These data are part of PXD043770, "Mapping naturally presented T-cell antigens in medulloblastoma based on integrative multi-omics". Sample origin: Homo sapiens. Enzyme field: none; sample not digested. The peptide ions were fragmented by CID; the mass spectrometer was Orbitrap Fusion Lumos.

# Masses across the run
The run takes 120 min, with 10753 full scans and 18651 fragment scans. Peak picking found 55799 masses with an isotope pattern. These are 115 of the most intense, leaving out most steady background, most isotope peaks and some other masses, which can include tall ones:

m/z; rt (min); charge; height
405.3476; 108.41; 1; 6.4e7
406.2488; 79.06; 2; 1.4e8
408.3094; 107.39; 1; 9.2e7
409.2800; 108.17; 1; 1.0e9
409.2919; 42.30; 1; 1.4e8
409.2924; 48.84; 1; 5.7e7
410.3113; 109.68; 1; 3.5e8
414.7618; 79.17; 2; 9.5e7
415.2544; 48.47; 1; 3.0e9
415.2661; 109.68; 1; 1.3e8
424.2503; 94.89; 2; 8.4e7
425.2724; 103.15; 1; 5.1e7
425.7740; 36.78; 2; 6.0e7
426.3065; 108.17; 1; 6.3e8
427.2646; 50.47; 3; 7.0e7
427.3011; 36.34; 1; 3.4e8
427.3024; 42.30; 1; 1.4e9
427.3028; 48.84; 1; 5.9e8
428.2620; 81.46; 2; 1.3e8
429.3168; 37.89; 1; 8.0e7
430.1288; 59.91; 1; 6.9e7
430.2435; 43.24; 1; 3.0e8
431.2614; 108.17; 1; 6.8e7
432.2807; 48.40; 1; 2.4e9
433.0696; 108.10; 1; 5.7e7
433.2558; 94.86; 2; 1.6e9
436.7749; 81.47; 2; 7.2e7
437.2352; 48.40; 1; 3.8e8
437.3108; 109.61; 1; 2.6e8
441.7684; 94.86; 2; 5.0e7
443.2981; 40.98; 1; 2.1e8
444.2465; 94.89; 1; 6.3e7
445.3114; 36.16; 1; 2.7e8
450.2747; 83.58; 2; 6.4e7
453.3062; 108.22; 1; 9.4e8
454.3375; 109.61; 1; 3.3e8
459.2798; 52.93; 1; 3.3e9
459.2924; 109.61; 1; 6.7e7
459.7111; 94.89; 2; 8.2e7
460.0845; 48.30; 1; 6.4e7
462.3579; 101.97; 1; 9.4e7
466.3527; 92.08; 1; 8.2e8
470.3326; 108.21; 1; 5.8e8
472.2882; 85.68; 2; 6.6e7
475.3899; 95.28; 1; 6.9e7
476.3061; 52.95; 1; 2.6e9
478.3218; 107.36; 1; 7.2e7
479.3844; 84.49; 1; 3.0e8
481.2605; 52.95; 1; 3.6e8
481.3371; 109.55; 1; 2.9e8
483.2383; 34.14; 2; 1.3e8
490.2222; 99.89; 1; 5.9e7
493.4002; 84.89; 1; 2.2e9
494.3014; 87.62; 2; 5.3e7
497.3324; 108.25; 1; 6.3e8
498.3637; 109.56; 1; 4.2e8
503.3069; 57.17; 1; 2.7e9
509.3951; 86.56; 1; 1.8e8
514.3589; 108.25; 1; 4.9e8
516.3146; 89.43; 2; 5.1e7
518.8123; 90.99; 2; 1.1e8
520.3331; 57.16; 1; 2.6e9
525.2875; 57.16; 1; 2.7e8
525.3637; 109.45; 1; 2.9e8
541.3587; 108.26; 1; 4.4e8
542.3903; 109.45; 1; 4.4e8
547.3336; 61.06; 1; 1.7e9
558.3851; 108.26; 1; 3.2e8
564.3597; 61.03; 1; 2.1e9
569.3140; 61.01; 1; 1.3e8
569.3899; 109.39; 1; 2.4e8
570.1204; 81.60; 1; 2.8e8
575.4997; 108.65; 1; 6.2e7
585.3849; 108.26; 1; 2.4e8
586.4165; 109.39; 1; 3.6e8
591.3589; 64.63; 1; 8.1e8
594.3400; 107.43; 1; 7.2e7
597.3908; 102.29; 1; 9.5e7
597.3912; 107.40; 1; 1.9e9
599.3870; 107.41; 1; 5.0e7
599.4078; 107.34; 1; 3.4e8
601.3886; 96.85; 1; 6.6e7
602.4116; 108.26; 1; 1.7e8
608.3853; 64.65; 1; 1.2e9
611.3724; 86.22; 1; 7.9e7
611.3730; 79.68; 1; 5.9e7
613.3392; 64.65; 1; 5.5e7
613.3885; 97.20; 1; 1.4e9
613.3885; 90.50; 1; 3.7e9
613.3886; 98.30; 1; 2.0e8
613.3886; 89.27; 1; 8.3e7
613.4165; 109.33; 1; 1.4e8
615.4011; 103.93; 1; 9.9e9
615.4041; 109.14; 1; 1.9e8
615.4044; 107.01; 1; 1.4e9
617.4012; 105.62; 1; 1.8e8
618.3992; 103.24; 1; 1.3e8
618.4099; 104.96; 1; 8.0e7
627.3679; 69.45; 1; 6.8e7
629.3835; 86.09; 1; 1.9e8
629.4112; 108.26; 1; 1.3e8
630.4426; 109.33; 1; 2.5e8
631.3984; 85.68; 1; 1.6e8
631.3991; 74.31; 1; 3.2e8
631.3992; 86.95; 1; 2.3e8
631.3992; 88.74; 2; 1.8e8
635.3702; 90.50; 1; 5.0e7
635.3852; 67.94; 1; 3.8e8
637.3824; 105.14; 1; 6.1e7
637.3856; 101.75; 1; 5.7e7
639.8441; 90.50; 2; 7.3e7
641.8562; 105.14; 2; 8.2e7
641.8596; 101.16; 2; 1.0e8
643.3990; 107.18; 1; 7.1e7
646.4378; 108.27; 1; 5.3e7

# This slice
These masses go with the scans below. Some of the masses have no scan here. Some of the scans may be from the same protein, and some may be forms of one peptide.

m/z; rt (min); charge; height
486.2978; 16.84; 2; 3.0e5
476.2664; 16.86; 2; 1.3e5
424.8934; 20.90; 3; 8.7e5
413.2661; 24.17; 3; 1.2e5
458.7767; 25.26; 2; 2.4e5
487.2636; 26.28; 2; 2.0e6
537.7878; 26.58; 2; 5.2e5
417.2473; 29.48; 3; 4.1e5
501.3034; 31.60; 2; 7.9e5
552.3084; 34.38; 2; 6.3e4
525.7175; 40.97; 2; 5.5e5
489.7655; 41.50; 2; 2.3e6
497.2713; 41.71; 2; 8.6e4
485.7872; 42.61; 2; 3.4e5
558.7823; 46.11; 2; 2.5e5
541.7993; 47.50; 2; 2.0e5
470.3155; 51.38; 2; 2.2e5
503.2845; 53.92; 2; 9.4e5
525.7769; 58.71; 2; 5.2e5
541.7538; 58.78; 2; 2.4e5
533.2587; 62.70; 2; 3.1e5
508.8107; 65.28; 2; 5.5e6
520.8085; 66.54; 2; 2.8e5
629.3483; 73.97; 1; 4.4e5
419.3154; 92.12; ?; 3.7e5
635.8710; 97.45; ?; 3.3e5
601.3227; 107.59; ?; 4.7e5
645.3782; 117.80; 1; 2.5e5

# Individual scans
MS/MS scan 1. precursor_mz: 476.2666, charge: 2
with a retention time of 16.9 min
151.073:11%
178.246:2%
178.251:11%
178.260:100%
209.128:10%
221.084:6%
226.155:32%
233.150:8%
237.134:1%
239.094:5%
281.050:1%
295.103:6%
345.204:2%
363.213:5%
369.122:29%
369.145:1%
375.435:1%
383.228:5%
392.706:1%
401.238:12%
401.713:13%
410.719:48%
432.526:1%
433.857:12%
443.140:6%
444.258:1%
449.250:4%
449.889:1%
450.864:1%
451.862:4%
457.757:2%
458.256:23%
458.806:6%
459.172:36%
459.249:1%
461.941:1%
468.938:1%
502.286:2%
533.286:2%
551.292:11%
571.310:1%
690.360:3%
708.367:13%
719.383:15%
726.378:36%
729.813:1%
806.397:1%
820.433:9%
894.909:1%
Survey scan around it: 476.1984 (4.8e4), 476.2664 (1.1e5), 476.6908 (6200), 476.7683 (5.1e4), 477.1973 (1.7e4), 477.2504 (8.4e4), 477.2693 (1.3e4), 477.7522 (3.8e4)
Interpretation: KPHSTPATL, probability 0.90; PKHSTPATL, probability 0.05
The order of two neighbouring residues is in doubt.
Source protein: Transcription factor RFX4 (RFX4, Q33E94)
Labelled peaks, assuming the first:
233.15,y2
401.24,y4
502.29,y5
726.38,y7
226.16,b2
363.21,b3
551.29,b5
719.38,b7
820.43,b8
410.72,b8^2
383.23,y4-18
571.31,y6-18
708.37,y7-18
209.13,b2-17
345.20,b3-18
533.29,b5-18
401.71,b8-18^2

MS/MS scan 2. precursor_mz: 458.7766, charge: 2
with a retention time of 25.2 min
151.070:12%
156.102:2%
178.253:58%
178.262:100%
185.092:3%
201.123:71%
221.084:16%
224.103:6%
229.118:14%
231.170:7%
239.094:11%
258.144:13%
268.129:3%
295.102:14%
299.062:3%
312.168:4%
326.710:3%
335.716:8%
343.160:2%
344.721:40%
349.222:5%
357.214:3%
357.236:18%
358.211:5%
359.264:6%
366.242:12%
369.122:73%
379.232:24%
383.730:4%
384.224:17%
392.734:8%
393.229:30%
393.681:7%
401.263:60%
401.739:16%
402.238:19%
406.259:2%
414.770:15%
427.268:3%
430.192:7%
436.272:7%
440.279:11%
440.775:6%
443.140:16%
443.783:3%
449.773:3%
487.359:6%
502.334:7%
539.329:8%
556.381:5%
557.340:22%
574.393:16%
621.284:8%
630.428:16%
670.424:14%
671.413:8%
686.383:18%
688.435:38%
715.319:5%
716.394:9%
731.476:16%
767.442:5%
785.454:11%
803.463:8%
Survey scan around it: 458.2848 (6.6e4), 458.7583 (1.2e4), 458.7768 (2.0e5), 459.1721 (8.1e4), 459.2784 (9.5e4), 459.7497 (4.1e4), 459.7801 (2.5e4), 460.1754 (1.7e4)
Interpretation: DINSKKVL, probability 0.99
Source protein: Adenomatous polyposis coli protein 2 (APC2, O95996)
Labelled peaks:
231.17,y2
359.26,y3
487.36,y4
574.39,y5
688.44,y6
344.72,y6^2
401.26,y7^2
229.12,b2
343.16,b3
430.19,b4
686.38,b6
785.45,b7
393.23,b7^2
556.38,y5-18
670.42,y6-18
671.41,y6-17
335.72,y6-18^2
767.44,b7-18
384.22,b7-18^2
201.12,a2
449.77,parent-18^2

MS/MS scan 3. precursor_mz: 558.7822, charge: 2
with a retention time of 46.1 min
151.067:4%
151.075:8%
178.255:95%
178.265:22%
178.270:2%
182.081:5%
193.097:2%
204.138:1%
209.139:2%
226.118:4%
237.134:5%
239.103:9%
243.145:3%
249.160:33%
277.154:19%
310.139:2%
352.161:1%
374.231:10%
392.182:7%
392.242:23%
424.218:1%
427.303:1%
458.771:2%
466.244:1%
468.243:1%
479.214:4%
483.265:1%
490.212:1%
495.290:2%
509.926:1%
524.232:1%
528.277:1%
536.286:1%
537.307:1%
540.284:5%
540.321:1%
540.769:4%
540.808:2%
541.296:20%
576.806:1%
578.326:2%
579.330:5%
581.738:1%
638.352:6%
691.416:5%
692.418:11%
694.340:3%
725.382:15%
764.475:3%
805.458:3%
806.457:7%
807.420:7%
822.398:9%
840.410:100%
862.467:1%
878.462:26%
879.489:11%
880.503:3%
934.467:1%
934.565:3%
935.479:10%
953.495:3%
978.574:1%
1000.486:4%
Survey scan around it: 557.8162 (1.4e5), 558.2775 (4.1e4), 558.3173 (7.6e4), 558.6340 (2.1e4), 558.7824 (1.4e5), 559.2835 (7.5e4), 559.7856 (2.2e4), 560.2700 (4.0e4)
Interpretation: YLDSSKLAGY, probability 0.99
Source protein: Phosphatidylcholine-sterol acyltransferase (LCAT, P04180)
Labelled peaks:
182.08,y1
239.10,y2
310.14,y3
638.35,y6
725.38,y7
840.41,y8
953.50,y9
277.15,b2
392.18,b3
479.21,b4
694.34,b6
807.42,b7
878.46,b8
935.48,b9
468.24,b9^2
822.40,y8-18
249.16,a2
Further peaks fit a co-eluting peptide: HVDLLINKY (2+, m/z 557.82): b2 237.13, b3 352.16, y3 424.22, b5 578.33, b6 691.42, b7 805.46

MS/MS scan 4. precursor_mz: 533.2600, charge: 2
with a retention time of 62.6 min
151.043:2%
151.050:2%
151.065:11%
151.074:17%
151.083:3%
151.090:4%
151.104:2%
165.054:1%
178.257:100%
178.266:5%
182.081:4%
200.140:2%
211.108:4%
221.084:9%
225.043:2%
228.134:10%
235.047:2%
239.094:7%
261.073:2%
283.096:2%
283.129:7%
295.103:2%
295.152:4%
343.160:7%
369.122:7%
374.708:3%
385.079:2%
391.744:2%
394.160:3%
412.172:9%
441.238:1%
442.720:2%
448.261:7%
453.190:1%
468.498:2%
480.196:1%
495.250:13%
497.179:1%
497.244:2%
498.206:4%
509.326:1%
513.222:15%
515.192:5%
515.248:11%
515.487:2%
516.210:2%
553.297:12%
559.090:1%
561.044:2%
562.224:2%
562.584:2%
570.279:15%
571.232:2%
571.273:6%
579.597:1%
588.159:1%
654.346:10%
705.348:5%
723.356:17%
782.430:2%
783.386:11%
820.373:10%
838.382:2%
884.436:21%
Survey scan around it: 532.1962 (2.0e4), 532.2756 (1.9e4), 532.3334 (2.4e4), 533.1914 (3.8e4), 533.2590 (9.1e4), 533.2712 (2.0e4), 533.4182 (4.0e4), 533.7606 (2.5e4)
Interpretation: NLDPLTETY, probability 0.99
Source protein: N-alpha-acetyltransferase 20 (NAA20, P61599)
Labelled peaks:
182.08,y1
283.13,y2
412.17,y3
513.22,y4
723.36,y6
838.38,y7
228.13,b2
343.16,b3
553.30,b5
654.35,b6
783.39,b7
884.44,b8
394.16,y3-18
705.35,y6-18
820.37,y7-18
211.11,b2-17
200.14,a2
441.24,internal PLTE

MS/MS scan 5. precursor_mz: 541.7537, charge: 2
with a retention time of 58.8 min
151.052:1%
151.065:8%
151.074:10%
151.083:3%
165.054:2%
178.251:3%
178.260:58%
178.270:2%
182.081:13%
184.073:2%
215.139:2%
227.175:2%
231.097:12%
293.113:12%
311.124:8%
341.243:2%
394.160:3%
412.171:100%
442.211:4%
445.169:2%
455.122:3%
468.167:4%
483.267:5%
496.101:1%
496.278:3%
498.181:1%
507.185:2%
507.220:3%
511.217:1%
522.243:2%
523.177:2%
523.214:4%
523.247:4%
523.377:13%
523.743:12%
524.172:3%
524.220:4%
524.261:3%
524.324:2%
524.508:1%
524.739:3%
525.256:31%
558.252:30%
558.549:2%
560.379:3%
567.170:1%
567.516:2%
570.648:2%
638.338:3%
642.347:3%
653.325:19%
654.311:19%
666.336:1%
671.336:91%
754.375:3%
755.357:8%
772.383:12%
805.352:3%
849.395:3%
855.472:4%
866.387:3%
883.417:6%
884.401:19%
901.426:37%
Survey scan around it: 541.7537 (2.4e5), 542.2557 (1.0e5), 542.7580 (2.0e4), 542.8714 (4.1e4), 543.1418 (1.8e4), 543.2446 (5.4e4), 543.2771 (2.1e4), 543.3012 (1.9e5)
Interpretation: NTDNLLTEY, probability 0.99
Source protein: Little elongation complex subunit 1 (ICE1, Q9Y2F5)
Labelled peaks:
182.08,y1
311.12,y2
412.17,y3
525.26,y4
638.34,y5
445.17,b4
558.25,b5
671.34,b6
772.38,b7
901.43,b8
293.11,y2-18
394.16,y3-18
849.40,y7-18
653.33,b6-18
654.31,b6-17
754.38,b7-18
755.36,b7-17
883.42,b8-18
884.40,b8-17
215.14,internal LT
227.18,internal LL
231.10,internal TE

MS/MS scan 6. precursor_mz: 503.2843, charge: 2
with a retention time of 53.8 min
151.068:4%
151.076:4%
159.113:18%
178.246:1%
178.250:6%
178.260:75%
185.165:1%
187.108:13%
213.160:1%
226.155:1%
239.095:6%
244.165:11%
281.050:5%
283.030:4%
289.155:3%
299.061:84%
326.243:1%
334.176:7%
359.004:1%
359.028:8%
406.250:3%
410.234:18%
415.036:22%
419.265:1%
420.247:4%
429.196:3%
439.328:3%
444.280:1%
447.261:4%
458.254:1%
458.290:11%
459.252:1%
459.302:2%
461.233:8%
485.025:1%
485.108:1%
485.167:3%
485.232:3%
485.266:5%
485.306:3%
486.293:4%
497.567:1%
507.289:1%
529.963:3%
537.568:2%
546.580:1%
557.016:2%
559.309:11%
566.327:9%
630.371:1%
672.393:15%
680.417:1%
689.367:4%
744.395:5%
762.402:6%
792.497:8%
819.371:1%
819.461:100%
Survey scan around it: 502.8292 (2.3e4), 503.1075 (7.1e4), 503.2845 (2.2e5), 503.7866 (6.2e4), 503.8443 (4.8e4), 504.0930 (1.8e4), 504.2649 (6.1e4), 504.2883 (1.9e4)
Interpretation: SVFIDSIPK, probability 0.99
Source protein: Enkurin (ENKUR, Q8TC29)
Labelled peaks:
244.17,y2
444.28,y4
559.31,y5
672.39,y6
819.46,y7
410.23,y7^2
187.11,b2
334.18,b3
447.26,b4
762.40,b7
226.16,y2-18
744.40,b7-18
159.11,a2
419.27,a4

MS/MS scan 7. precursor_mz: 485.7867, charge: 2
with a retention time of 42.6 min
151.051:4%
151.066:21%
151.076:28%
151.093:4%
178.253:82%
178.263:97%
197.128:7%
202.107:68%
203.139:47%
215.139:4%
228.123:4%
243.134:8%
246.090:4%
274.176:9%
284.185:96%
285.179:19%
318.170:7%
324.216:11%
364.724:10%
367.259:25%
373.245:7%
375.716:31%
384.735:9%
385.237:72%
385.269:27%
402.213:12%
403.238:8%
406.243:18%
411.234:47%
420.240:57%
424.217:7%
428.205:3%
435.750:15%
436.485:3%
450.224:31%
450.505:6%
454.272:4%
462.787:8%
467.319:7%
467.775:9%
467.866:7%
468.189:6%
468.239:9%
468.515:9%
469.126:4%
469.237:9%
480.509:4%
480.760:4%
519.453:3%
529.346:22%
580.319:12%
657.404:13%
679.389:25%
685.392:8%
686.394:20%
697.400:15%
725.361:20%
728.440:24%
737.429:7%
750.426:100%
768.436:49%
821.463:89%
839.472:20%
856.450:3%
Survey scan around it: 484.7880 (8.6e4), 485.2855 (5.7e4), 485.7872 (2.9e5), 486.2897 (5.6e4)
Interpretation: ELAQRVAAL, probability 0.99
Source protein: Liprin-alpha-1 (PPFIA1, Q13136)
Labelled peaks:
203.14,y2
274.18,y3
373.25,y4
529.35,y5
657.40,y6
728.44,y7
364.72,y7^2
243.13,b2
697.40,b6
768.44,b7
839.47,b8
420.24,b8^2
424.22,b4-18
580.32,b5-18
679.39,b6-18
750.43,b7-18
375.72,b7-18^2
821.46,b8-18
411.23,b8-18^2
215.14,a2

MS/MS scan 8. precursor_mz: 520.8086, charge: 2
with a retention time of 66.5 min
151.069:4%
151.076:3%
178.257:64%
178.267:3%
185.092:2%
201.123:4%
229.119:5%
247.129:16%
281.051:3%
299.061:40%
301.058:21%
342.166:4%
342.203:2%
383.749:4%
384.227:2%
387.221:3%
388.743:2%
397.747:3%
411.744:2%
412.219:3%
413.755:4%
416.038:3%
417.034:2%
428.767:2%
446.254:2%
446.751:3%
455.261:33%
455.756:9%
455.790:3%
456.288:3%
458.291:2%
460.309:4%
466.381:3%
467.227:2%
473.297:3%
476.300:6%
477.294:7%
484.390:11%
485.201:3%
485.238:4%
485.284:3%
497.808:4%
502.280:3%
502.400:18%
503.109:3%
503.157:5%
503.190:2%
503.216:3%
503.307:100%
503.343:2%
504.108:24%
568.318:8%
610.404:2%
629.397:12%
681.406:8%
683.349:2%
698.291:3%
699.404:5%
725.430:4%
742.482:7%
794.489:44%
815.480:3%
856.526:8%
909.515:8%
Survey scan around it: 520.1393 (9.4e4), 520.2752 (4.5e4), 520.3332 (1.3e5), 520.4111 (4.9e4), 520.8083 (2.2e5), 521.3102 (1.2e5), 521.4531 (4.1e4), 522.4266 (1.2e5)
Interpretation: SPNLRLLDL, probability 0.99
Source protein: F-box/LRR-repeat protein 6 (FBXL6, Q8N531)
Labelled peaks:
247.13,y2
473.30,y4
629.40,y5
742.48,y6
856.53,y7
428.77,y7^2
477.29,y8^2
185.09,b2
412.22,b4
568.32,b5
681.41,b6
794.49,b7
397.75,b7^2
909.52,b8
455.26,b8^2
229.12,y2-18
342.20,y3-18
388.74,b7-18^2
446.25,b8-18^2
446.75,b8-17^2
384.23,a4

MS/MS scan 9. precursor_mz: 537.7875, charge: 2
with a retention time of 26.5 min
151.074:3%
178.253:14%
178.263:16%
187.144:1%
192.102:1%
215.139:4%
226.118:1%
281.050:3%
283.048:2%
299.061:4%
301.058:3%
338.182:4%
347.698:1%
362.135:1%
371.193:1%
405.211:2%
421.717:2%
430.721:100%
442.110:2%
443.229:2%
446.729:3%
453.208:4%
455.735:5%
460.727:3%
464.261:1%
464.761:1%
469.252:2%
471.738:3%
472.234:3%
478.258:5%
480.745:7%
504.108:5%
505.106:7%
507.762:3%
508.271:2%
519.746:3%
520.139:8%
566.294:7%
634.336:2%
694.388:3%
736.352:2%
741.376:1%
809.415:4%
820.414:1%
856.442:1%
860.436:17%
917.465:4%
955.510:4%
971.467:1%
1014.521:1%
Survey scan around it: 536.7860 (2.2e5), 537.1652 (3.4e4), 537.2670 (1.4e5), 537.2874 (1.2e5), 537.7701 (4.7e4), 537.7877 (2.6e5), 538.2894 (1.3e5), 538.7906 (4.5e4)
Interpretation: LTPEEKSAVT, probability 0.90
Source protein: Hemoglobin subunit beta (HBB, P68871) (or a close relative)
Labelled peaks:
634.34,y6
860.44,y8
430.72,y8^2
215.14,b2
856.44,b8
955.51,b9
478.26,b9^2
421.72,y8-18^2
469.25,b9-18^2
187.14,a2

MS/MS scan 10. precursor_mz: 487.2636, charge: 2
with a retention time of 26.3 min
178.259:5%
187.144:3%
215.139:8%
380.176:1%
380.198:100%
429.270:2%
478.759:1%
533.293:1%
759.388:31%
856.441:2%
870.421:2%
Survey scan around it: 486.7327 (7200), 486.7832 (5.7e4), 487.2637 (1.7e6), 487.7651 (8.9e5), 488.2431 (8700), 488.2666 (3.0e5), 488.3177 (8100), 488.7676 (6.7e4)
Against scan 9, this peptide measures about 101.05 Da lighter. Shared peaks include scan 9's b2 and b8. Shifted by that mass, divided by the ion's charge: scan 9's y6 to 533.29 (y5 here), y8 to 759.39 (y7 here), y8^2 to 380.20 (y7^2 here).
Interpretation: LTPEEKSAV, probability 0.90
Source protein: Hemoglobin subunit beta (HBB, P68871) (or a close relative)
Labelled peaks:
533.29,y5
759.39,y7
380.20,y7^2
215.14,b2
856.44,b8
187.14,a2

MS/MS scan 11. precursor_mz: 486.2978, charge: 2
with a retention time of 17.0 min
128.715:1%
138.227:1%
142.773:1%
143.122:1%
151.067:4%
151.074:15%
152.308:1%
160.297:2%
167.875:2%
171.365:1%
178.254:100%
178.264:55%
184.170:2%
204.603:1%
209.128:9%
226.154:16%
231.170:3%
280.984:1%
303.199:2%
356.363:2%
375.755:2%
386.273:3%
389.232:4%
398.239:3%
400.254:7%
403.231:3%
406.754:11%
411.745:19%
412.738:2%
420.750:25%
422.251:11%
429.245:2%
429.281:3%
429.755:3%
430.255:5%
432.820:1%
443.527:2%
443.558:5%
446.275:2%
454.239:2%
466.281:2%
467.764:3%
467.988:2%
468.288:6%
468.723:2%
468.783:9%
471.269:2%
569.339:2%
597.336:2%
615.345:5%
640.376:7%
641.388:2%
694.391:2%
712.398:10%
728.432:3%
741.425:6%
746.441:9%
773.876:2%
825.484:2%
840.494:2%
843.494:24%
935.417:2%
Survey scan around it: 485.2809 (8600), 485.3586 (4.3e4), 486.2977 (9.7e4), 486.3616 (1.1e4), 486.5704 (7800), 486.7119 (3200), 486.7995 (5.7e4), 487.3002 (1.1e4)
Interpretation: KPSQKATVL, probability 0.99
Source protein: FERM domain-containing protein 4B (FRMD4B, Q9Y2L6)
Labelled peaks:
231.17,y2
746.44,y7
843.49,y8
422.25,y8^2
226.15,b2
569.34,b5
640.38,b6
741.43,b7
840.49,b8
420.75,b8^2
728.43,y7-18
825.48,y8-18
209.13,b2-17
411.75,b8-18^2
400.25,internal KATV
429.25,internal QKAT

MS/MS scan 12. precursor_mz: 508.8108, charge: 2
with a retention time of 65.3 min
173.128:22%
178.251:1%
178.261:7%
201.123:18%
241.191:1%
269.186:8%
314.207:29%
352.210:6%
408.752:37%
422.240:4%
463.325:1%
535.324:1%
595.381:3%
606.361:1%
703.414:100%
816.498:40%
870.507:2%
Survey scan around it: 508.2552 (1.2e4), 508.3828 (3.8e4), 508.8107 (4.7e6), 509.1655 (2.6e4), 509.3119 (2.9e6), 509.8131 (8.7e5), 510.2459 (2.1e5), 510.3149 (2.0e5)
Interpretation: SILPAIFQK, probability 0.99
Source protein: Transmembrane protein 41B (TMEM41B, Q5BJD5)
Labelled peaks:
422.24,y3
535.32,y4
606.36,y5
703.41,y6
352.21,y6^2
816.50,y7
408.75,y7^2
201.12,b2
314.21,b3
595.38,b6
870.51,b8
173.13,a2

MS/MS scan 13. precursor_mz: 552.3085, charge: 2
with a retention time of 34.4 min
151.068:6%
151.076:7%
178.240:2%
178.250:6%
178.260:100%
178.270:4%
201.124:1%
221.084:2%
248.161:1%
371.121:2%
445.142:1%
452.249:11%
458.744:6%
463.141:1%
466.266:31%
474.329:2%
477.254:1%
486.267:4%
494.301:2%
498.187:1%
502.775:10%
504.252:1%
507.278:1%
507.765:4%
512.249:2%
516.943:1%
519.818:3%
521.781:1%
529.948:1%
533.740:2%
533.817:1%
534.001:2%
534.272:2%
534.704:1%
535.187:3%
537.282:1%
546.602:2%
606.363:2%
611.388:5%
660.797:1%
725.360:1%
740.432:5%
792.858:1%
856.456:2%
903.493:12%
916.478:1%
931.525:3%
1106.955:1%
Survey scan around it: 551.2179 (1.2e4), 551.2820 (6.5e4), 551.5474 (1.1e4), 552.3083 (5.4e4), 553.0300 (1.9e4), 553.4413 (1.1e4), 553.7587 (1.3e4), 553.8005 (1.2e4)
Interpretation: VTYEHLITK, probability 0.99
Source protein: Bifunctional glutamate/proline--tRNA ligase (EPRS1, P07814)
Labelled peaks:
248.16,y2
474.33,y4
611.39,y5
740.43,y6
903.49,y7
452.25,y7^2
502.78,y8^2
201.12,b2
856.46,b7
725.36,b6-18

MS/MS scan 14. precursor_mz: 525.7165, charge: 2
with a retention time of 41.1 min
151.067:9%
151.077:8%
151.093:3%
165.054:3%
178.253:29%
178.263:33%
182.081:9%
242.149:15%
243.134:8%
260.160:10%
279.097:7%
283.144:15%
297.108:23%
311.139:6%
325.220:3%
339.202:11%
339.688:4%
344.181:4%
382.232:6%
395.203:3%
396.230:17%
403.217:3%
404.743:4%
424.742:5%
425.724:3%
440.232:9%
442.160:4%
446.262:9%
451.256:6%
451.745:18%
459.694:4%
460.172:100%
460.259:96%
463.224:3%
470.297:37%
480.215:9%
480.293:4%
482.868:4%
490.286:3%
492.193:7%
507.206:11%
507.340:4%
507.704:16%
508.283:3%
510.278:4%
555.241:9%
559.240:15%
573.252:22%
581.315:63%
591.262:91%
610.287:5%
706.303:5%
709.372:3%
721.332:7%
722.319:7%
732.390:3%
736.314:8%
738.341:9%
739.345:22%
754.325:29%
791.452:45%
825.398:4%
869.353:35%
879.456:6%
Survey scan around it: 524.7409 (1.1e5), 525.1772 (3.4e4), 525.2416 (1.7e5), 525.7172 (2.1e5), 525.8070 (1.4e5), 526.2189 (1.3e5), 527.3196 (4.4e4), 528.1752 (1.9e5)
Interpretation: TSDSTVYDY, probability 0.99
Source protein: Cytochrome c oxidase subunit 7A2-like, mitochondrial (COX7A2L, O14548)
Labelled peaks:
182.08,y1
297.11,y2
460.17,y3
559.24,y4
492.19,b5
591.26,b6
754.33,b7
869.35,b8
279.10,y2-18
442.16,y3-18
573.25,b6-18
736.31,b7-18

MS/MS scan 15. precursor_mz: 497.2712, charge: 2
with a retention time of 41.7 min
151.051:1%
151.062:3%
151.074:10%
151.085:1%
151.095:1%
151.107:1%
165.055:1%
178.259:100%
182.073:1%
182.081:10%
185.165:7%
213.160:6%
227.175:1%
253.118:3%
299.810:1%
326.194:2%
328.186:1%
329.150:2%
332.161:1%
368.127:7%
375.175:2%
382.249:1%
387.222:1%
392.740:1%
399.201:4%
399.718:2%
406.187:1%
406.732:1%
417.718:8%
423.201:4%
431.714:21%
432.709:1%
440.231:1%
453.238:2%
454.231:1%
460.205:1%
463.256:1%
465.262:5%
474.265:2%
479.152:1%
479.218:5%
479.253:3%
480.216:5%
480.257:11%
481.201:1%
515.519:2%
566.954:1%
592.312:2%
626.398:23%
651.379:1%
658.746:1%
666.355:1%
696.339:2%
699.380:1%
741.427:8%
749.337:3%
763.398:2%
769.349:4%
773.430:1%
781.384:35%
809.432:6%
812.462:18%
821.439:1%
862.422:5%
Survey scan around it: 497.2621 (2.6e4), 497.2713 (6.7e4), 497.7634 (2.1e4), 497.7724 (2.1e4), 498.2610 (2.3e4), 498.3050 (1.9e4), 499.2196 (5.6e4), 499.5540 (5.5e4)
Interpretation: VIDGRSLAY, probability 0.99
Source protein: Phospholipid-transporting ATPase VA (ATP10A, O60312)
Labelled peaks:
182.08,y1
253.12,y2
453.24,y4
666.36,y6
781.38,y7
213.16,b2
328.19,b3
741.43,b7
812.46,b8
406.73,b8^2
592.31,y5-17
185.17,a2

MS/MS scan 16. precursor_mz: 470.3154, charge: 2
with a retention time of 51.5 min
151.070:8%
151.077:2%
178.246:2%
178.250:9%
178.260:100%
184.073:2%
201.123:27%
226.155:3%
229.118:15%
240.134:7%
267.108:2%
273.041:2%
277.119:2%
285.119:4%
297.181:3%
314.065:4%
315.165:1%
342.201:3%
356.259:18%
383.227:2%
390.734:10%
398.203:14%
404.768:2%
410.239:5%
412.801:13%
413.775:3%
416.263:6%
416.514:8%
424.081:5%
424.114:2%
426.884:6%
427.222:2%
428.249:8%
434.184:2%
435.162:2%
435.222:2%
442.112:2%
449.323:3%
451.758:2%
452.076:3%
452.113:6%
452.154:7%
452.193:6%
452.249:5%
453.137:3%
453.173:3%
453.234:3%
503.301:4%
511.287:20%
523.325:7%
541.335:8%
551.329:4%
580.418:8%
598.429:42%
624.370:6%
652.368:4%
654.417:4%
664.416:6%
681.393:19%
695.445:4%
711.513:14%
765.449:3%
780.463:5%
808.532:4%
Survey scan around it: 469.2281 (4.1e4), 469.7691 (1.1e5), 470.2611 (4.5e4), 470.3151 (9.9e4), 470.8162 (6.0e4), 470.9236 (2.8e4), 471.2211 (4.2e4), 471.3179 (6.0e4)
Interpretation: DILPKKIL, probability 0.85
Source protein: Chromatin accessibility complex protein 1 (CHRAC1, Q9NRG0)
Labelled peaks:
598.43,y5
711.51,y6
356.26,y6^2
412.80,y7^2
229.12,b2
342.20,b3
695.45,b6
808.53,b7
404.77,b7^2
201.12,a2

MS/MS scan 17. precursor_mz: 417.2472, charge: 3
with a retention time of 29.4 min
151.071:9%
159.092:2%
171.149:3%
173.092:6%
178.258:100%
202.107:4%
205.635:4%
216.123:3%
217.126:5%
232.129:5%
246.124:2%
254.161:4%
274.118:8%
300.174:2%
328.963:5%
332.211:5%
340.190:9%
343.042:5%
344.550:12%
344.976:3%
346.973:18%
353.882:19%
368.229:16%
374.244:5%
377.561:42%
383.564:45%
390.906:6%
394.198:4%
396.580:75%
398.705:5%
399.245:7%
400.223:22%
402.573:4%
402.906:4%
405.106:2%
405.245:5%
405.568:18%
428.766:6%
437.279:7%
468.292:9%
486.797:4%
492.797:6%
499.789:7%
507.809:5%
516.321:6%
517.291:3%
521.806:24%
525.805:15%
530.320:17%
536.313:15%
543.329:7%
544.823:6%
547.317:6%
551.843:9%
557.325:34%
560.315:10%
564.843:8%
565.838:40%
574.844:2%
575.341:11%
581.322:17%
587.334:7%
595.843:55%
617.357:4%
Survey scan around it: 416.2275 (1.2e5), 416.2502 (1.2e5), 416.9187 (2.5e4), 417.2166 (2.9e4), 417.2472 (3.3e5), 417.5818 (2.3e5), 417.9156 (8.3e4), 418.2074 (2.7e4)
Interpretation: RPRPRPLWAT, probability 0.99
Source protein: Integrin beta-3 (ITGB3, P05106)
Labelled peaks:
547.32,y9^2
254.16,b2
205.64,b3^2
332.21,b5^2
437.28,b7^2
530.32,b8^2
565.84,b9^2
173.09,y2-18
428.77,b7-17^2
521.81,b8-17^2
557.33,b9-17^2
159.09,immonium W

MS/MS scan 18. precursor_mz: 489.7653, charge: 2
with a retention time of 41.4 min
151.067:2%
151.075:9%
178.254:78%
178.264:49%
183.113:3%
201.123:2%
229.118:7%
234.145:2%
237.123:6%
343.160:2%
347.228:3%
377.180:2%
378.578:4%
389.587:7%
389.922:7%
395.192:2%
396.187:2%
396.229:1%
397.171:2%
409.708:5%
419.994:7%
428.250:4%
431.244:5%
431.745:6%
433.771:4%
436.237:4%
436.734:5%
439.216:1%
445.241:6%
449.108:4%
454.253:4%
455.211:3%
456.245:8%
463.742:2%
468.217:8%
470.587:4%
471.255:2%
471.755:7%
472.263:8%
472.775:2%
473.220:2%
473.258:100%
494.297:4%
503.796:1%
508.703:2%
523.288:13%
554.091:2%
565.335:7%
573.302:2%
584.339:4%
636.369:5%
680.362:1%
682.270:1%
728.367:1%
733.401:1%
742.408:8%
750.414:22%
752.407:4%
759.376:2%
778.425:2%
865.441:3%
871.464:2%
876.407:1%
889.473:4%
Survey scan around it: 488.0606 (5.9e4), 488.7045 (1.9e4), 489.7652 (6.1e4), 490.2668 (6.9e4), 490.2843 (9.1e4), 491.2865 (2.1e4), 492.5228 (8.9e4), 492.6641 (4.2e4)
Interpretation: LDNLKGTFA, probability 0.99
Source protein: Hemoglobin subunit beta (HBB, P68871) (or a close relative)
Labelled peaks:
237.12,y2
395.19,y4
523.29,y5
636.37,y6
750.41,y7
865.44,y8
229.12,b2
343.16,b3
456.25,b4
584.34,b5
742.41,b7
889.47,b8
445.24,b8^2
377.18,y4-18
439.22,b4-17
871.46,b8-18
436.24,b8-18^2
201.12,a2
428.25,a4
471.26,internal DNLK

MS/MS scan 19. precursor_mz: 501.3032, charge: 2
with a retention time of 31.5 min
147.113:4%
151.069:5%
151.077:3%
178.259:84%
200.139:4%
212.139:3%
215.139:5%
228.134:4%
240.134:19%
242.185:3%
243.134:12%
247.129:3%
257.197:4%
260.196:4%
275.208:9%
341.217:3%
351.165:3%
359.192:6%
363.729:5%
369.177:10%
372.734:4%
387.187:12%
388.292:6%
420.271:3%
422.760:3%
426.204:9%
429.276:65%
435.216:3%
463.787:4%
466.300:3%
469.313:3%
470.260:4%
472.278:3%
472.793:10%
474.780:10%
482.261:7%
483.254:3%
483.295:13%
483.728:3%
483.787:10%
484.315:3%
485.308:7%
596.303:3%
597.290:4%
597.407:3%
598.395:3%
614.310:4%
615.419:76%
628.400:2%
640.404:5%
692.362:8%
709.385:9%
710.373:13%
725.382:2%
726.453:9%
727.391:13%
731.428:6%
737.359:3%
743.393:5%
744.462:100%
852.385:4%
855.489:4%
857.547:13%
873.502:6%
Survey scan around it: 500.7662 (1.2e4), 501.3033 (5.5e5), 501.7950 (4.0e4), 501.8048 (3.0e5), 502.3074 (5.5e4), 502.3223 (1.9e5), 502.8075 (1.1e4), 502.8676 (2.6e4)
Interpretation: GSIEINIKK, probability 0.99
Source protein: LIM and calponin homology domains-containing protein 1 (LIMCH1, Q9UPQ0)
Labelled peaks:
147.11,y1
275.21,y2
388.29,y3
615.42,y5
744.46,y6
372.73,y6^2
857.55,y7
429.28,y7^2
472.79,y8^2
387.19,b4
614.31,b6
727.39,b7
855.49,b8
257.20,y2-18
485.31,y4-17
598.40,y5-17
726.45,y6-18
363.73,y6-18^2
420.27,y7-18^2
463.79,y8-18^2
240.13,b3-18
369.18,b4-18
482.26,b5-18
596.30,b6-18
597.29,b6-17
709.39,b7-18
710.37,b7-17
359.19,a4
200.14,internal IN-28
215.14,internal IE-28
228.13,internal IN
242.19,internal IK
243.13,internal IE
341.22,internal INI
469.31,internal INIK
470.26,internal IEIN

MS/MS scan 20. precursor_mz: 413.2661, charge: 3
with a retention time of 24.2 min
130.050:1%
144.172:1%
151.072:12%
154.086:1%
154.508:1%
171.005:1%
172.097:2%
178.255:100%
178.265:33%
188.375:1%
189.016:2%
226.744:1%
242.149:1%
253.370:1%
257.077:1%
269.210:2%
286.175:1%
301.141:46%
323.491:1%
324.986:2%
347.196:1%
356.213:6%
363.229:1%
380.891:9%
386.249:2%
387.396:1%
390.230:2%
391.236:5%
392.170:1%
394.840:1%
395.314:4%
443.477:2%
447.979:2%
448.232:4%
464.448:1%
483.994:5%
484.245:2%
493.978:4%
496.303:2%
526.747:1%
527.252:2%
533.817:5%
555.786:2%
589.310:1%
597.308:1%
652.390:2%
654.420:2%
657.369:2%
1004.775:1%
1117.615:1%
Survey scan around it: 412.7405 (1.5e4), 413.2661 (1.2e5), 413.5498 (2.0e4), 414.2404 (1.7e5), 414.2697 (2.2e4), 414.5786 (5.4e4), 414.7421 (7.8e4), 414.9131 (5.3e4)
Interpretation: not identified

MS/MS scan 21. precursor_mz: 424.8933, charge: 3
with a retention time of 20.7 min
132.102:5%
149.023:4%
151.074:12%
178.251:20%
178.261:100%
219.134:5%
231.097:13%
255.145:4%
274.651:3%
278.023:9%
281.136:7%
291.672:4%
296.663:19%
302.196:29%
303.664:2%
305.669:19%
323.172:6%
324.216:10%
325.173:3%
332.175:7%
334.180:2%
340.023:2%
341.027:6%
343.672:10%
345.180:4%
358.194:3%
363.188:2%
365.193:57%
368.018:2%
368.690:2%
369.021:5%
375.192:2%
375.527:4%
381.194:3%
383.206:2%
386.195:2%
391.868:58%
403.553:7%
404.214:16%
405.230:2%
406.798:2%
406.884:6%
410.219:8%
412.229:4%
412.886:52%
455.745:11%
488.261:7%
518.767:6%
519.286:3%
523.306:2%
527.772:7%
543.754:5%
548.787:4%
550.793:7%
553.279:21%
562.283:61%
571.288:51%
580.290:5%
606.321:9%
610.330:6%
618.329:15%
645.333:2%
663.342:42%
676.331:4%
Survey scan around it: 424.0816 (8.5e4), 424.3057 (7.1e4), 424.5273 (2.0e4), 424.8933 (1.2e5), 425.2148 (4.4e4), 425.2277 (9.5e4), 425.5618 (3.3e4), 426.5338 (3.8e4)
Interpretation: YGIIYGMGAKSL, probability 0.75
Source protein: DNA polymerase theta (POLQ, O75417), if the peptide is right
Labelled peaks:
132.10,y1
219.13,y2
606.32,y6
303.66,y6^2
663.34,y7
332.18,y7^2
334.18,b3
610.33,b5
527.77,b10^2
571.29,b11^2
645.33,y7-18
323.17,y7-18^2
518.77,b10-18^2
562.28,b11-18^2

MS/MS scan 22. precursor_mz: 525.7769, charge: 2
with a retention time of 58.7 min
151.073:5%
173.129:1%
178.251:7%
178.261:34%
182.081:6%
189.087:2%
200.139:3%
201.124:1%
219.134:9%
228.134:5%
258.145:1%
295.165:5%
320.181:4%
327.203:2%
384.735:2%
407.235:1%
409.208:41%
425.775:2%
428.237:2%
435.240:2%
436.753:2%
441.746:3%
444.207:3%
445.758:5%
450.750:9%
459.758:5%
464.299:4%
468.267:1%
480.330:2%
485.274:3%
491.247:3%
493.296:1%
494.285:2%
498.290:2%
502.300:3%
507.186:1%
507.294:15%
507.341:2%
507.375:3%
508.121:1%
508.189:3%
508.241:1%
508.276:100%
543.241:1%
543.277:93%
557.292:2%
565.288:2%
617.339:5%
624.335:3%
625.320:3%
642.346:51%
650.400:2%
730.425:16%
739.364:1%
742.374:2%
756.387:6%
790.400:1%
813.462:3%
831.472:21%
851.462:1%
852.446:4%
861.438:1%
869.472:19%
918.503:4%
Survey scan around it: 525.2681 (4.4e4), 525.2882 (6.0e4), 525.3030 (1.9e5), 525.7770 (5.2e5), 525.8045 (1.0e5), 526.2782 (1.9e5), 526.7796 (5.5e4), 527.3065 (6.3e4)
Interpretation: VTENVVNLY, probability 0.99
Source protein: Integrin beta-3 (ITGB3, P05106)
Labelled peaks:
182.08,y1
295.17,y2
409.21,y3
508.28,y4
201.12,b2
444.21,b4
543.28,b5
642.35,b6
756.39,b7
869.47,b8
491.25,y4-17
624.34,b6-18
625.32,b6-17
739.36,b7-17
851.46,b8-18
852.45,b8-17
173.13,a2
200.14,internal NL-28
228.13,internal NL
327.20,internal VNL

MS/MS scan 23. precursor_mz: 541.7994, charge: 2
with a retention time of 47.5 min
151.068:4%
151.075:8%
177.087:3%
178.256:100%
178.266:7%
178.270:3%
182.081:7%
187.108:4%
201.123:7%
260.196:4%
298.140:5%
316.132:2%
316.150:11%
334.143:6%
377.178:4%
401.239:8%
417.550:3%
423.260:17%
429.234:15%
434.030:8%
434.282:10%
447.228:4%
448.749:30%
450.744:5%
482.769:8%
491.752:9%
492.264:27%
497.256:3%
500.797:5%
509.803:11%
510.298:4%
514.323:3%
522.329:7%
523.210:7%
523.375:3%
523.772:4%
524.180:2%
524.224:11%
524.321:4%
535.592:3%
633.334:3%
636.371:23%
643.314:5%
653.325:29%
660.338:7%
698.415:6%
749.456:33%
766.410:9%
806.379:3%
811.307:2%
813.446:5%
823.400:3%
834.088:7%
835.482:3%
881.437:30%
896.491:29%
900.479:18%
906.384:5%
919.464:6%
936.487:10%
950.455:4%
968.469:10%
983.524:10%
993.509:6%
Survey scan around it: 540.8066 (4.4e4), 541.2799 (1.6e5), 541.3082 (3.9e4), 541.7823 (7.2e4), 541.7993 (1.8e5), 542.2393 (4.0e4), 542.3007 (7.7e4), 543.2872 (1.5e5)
Interpretation: VSM[+15.9949]LNVYLK, probability 0.99
Source protein: Cytochrome c oxidase subunit 6A1, mitochondrial (COX6A1, P12074)
Labelled peaks:
260.20,y2
423.26,y3
522.33,y4
636.37,y5
749.46,y6
896.49,y7
448.75,y7^2
983.52,y8
492.26,y8^2
187.11,b2
334.14,b3
447.23,b4
660.34,b6
823.40,b7
936.49,b8
316.13,b3-18
643.31,b6-17
806.38,b7-17
919.46,b8-17
509.80,parent-64^2
Further peaks fit a co-eluting peptide: ISDLIRDSY (2+, m/z 541.28): y1 182.08, b2 201.12, b3 316.15, b4 429.23, y5 653.33, b6 698.42, y6 766.41, b7 813.45, y7 881.44, b8 900.48, y8 968.47

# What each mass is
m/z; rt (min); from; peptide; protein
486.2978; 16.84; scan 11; KPSQKATVL; FRMD4B
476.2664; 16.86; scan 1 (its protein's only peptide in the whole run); KPHSTPATL; RFX4 (rests on one peptide)
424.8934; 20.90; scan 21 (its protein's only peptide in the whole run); YGIIYGMGAKSL (uncertain); POLQ, if the peptide is right (rests on one peptide)
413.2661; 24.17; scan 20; unlabelled; -
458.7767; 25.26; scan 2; DINSKKVL; APC2
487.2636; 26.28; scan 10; LTPEEKSAV; HBB (or a close relative)
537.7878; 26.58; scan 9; LTPEEKSAVT; HBB (or a close relative)
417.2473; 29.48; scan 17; RPRPRPLWAT; ITGB3
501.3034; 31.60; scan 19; GSIEINIKK; LIMCH1
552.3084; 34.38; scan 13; VTYEHLITK; EPRS1
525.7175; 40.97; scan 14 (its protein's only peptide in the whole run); TSDSTVYDY; COX7A2L (rests on one peptide)
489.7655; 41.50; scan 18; LDNLKGTFA; HBB (or a close relative)
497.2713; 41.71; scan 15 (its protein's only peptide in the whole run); VIDGRSLAY; ATP10A (rests on one peptide)
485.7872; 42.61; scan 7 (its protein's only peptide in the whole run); ELAQRVAAL; PPFIA1 (rests on one peptide)
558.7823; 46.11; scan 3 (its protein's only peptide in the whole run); YLDSSKLAGY; LCAT (rests on one peptide)
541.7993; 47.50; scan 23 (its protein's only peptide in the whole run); VSM[+15.9949]LNVYLK; COX6A1 (rests on one peptide)
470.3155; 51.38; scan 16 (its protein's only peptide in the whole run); DILPKKIL; CHRAC1 (rests on one peptide)
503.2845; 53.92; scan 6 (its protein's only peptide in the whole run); SVFIDSIPK; ENKUR (rests on one peptide)
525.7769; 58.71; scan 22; VTENVVNLY; ITGB3
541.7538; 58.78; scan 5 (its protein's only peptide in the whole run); NTDNLLTEY; ICE1 (rests on one peptide)
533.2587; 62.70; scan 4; NLDPLTETY; NAA20
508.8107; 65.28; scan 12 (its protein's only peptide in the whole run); SILPAIFQK; TMEM41B (rests on one peptide)
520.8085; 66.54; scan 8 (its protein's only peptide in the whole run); SPNLRLLDL; FBXL6 (rests on one peptide)
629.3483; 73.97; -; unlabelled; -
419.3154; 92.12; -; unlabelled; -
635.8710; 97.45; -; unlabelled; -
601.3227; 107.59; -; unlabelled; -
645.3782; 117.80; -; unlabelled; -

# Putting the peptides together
- Scans 9, 10 and 18: 3 peptides of Hemoglobin subunit beta (HBB, P68871). These scans cover residues 4-13 and 79-87 of its 147 residues.
- Scans 17 and 22: 2 peptides of Integrin beta-3 (ITGB3, P05106). These scans cover residues 4-13 and 336-344 of its 788 residues.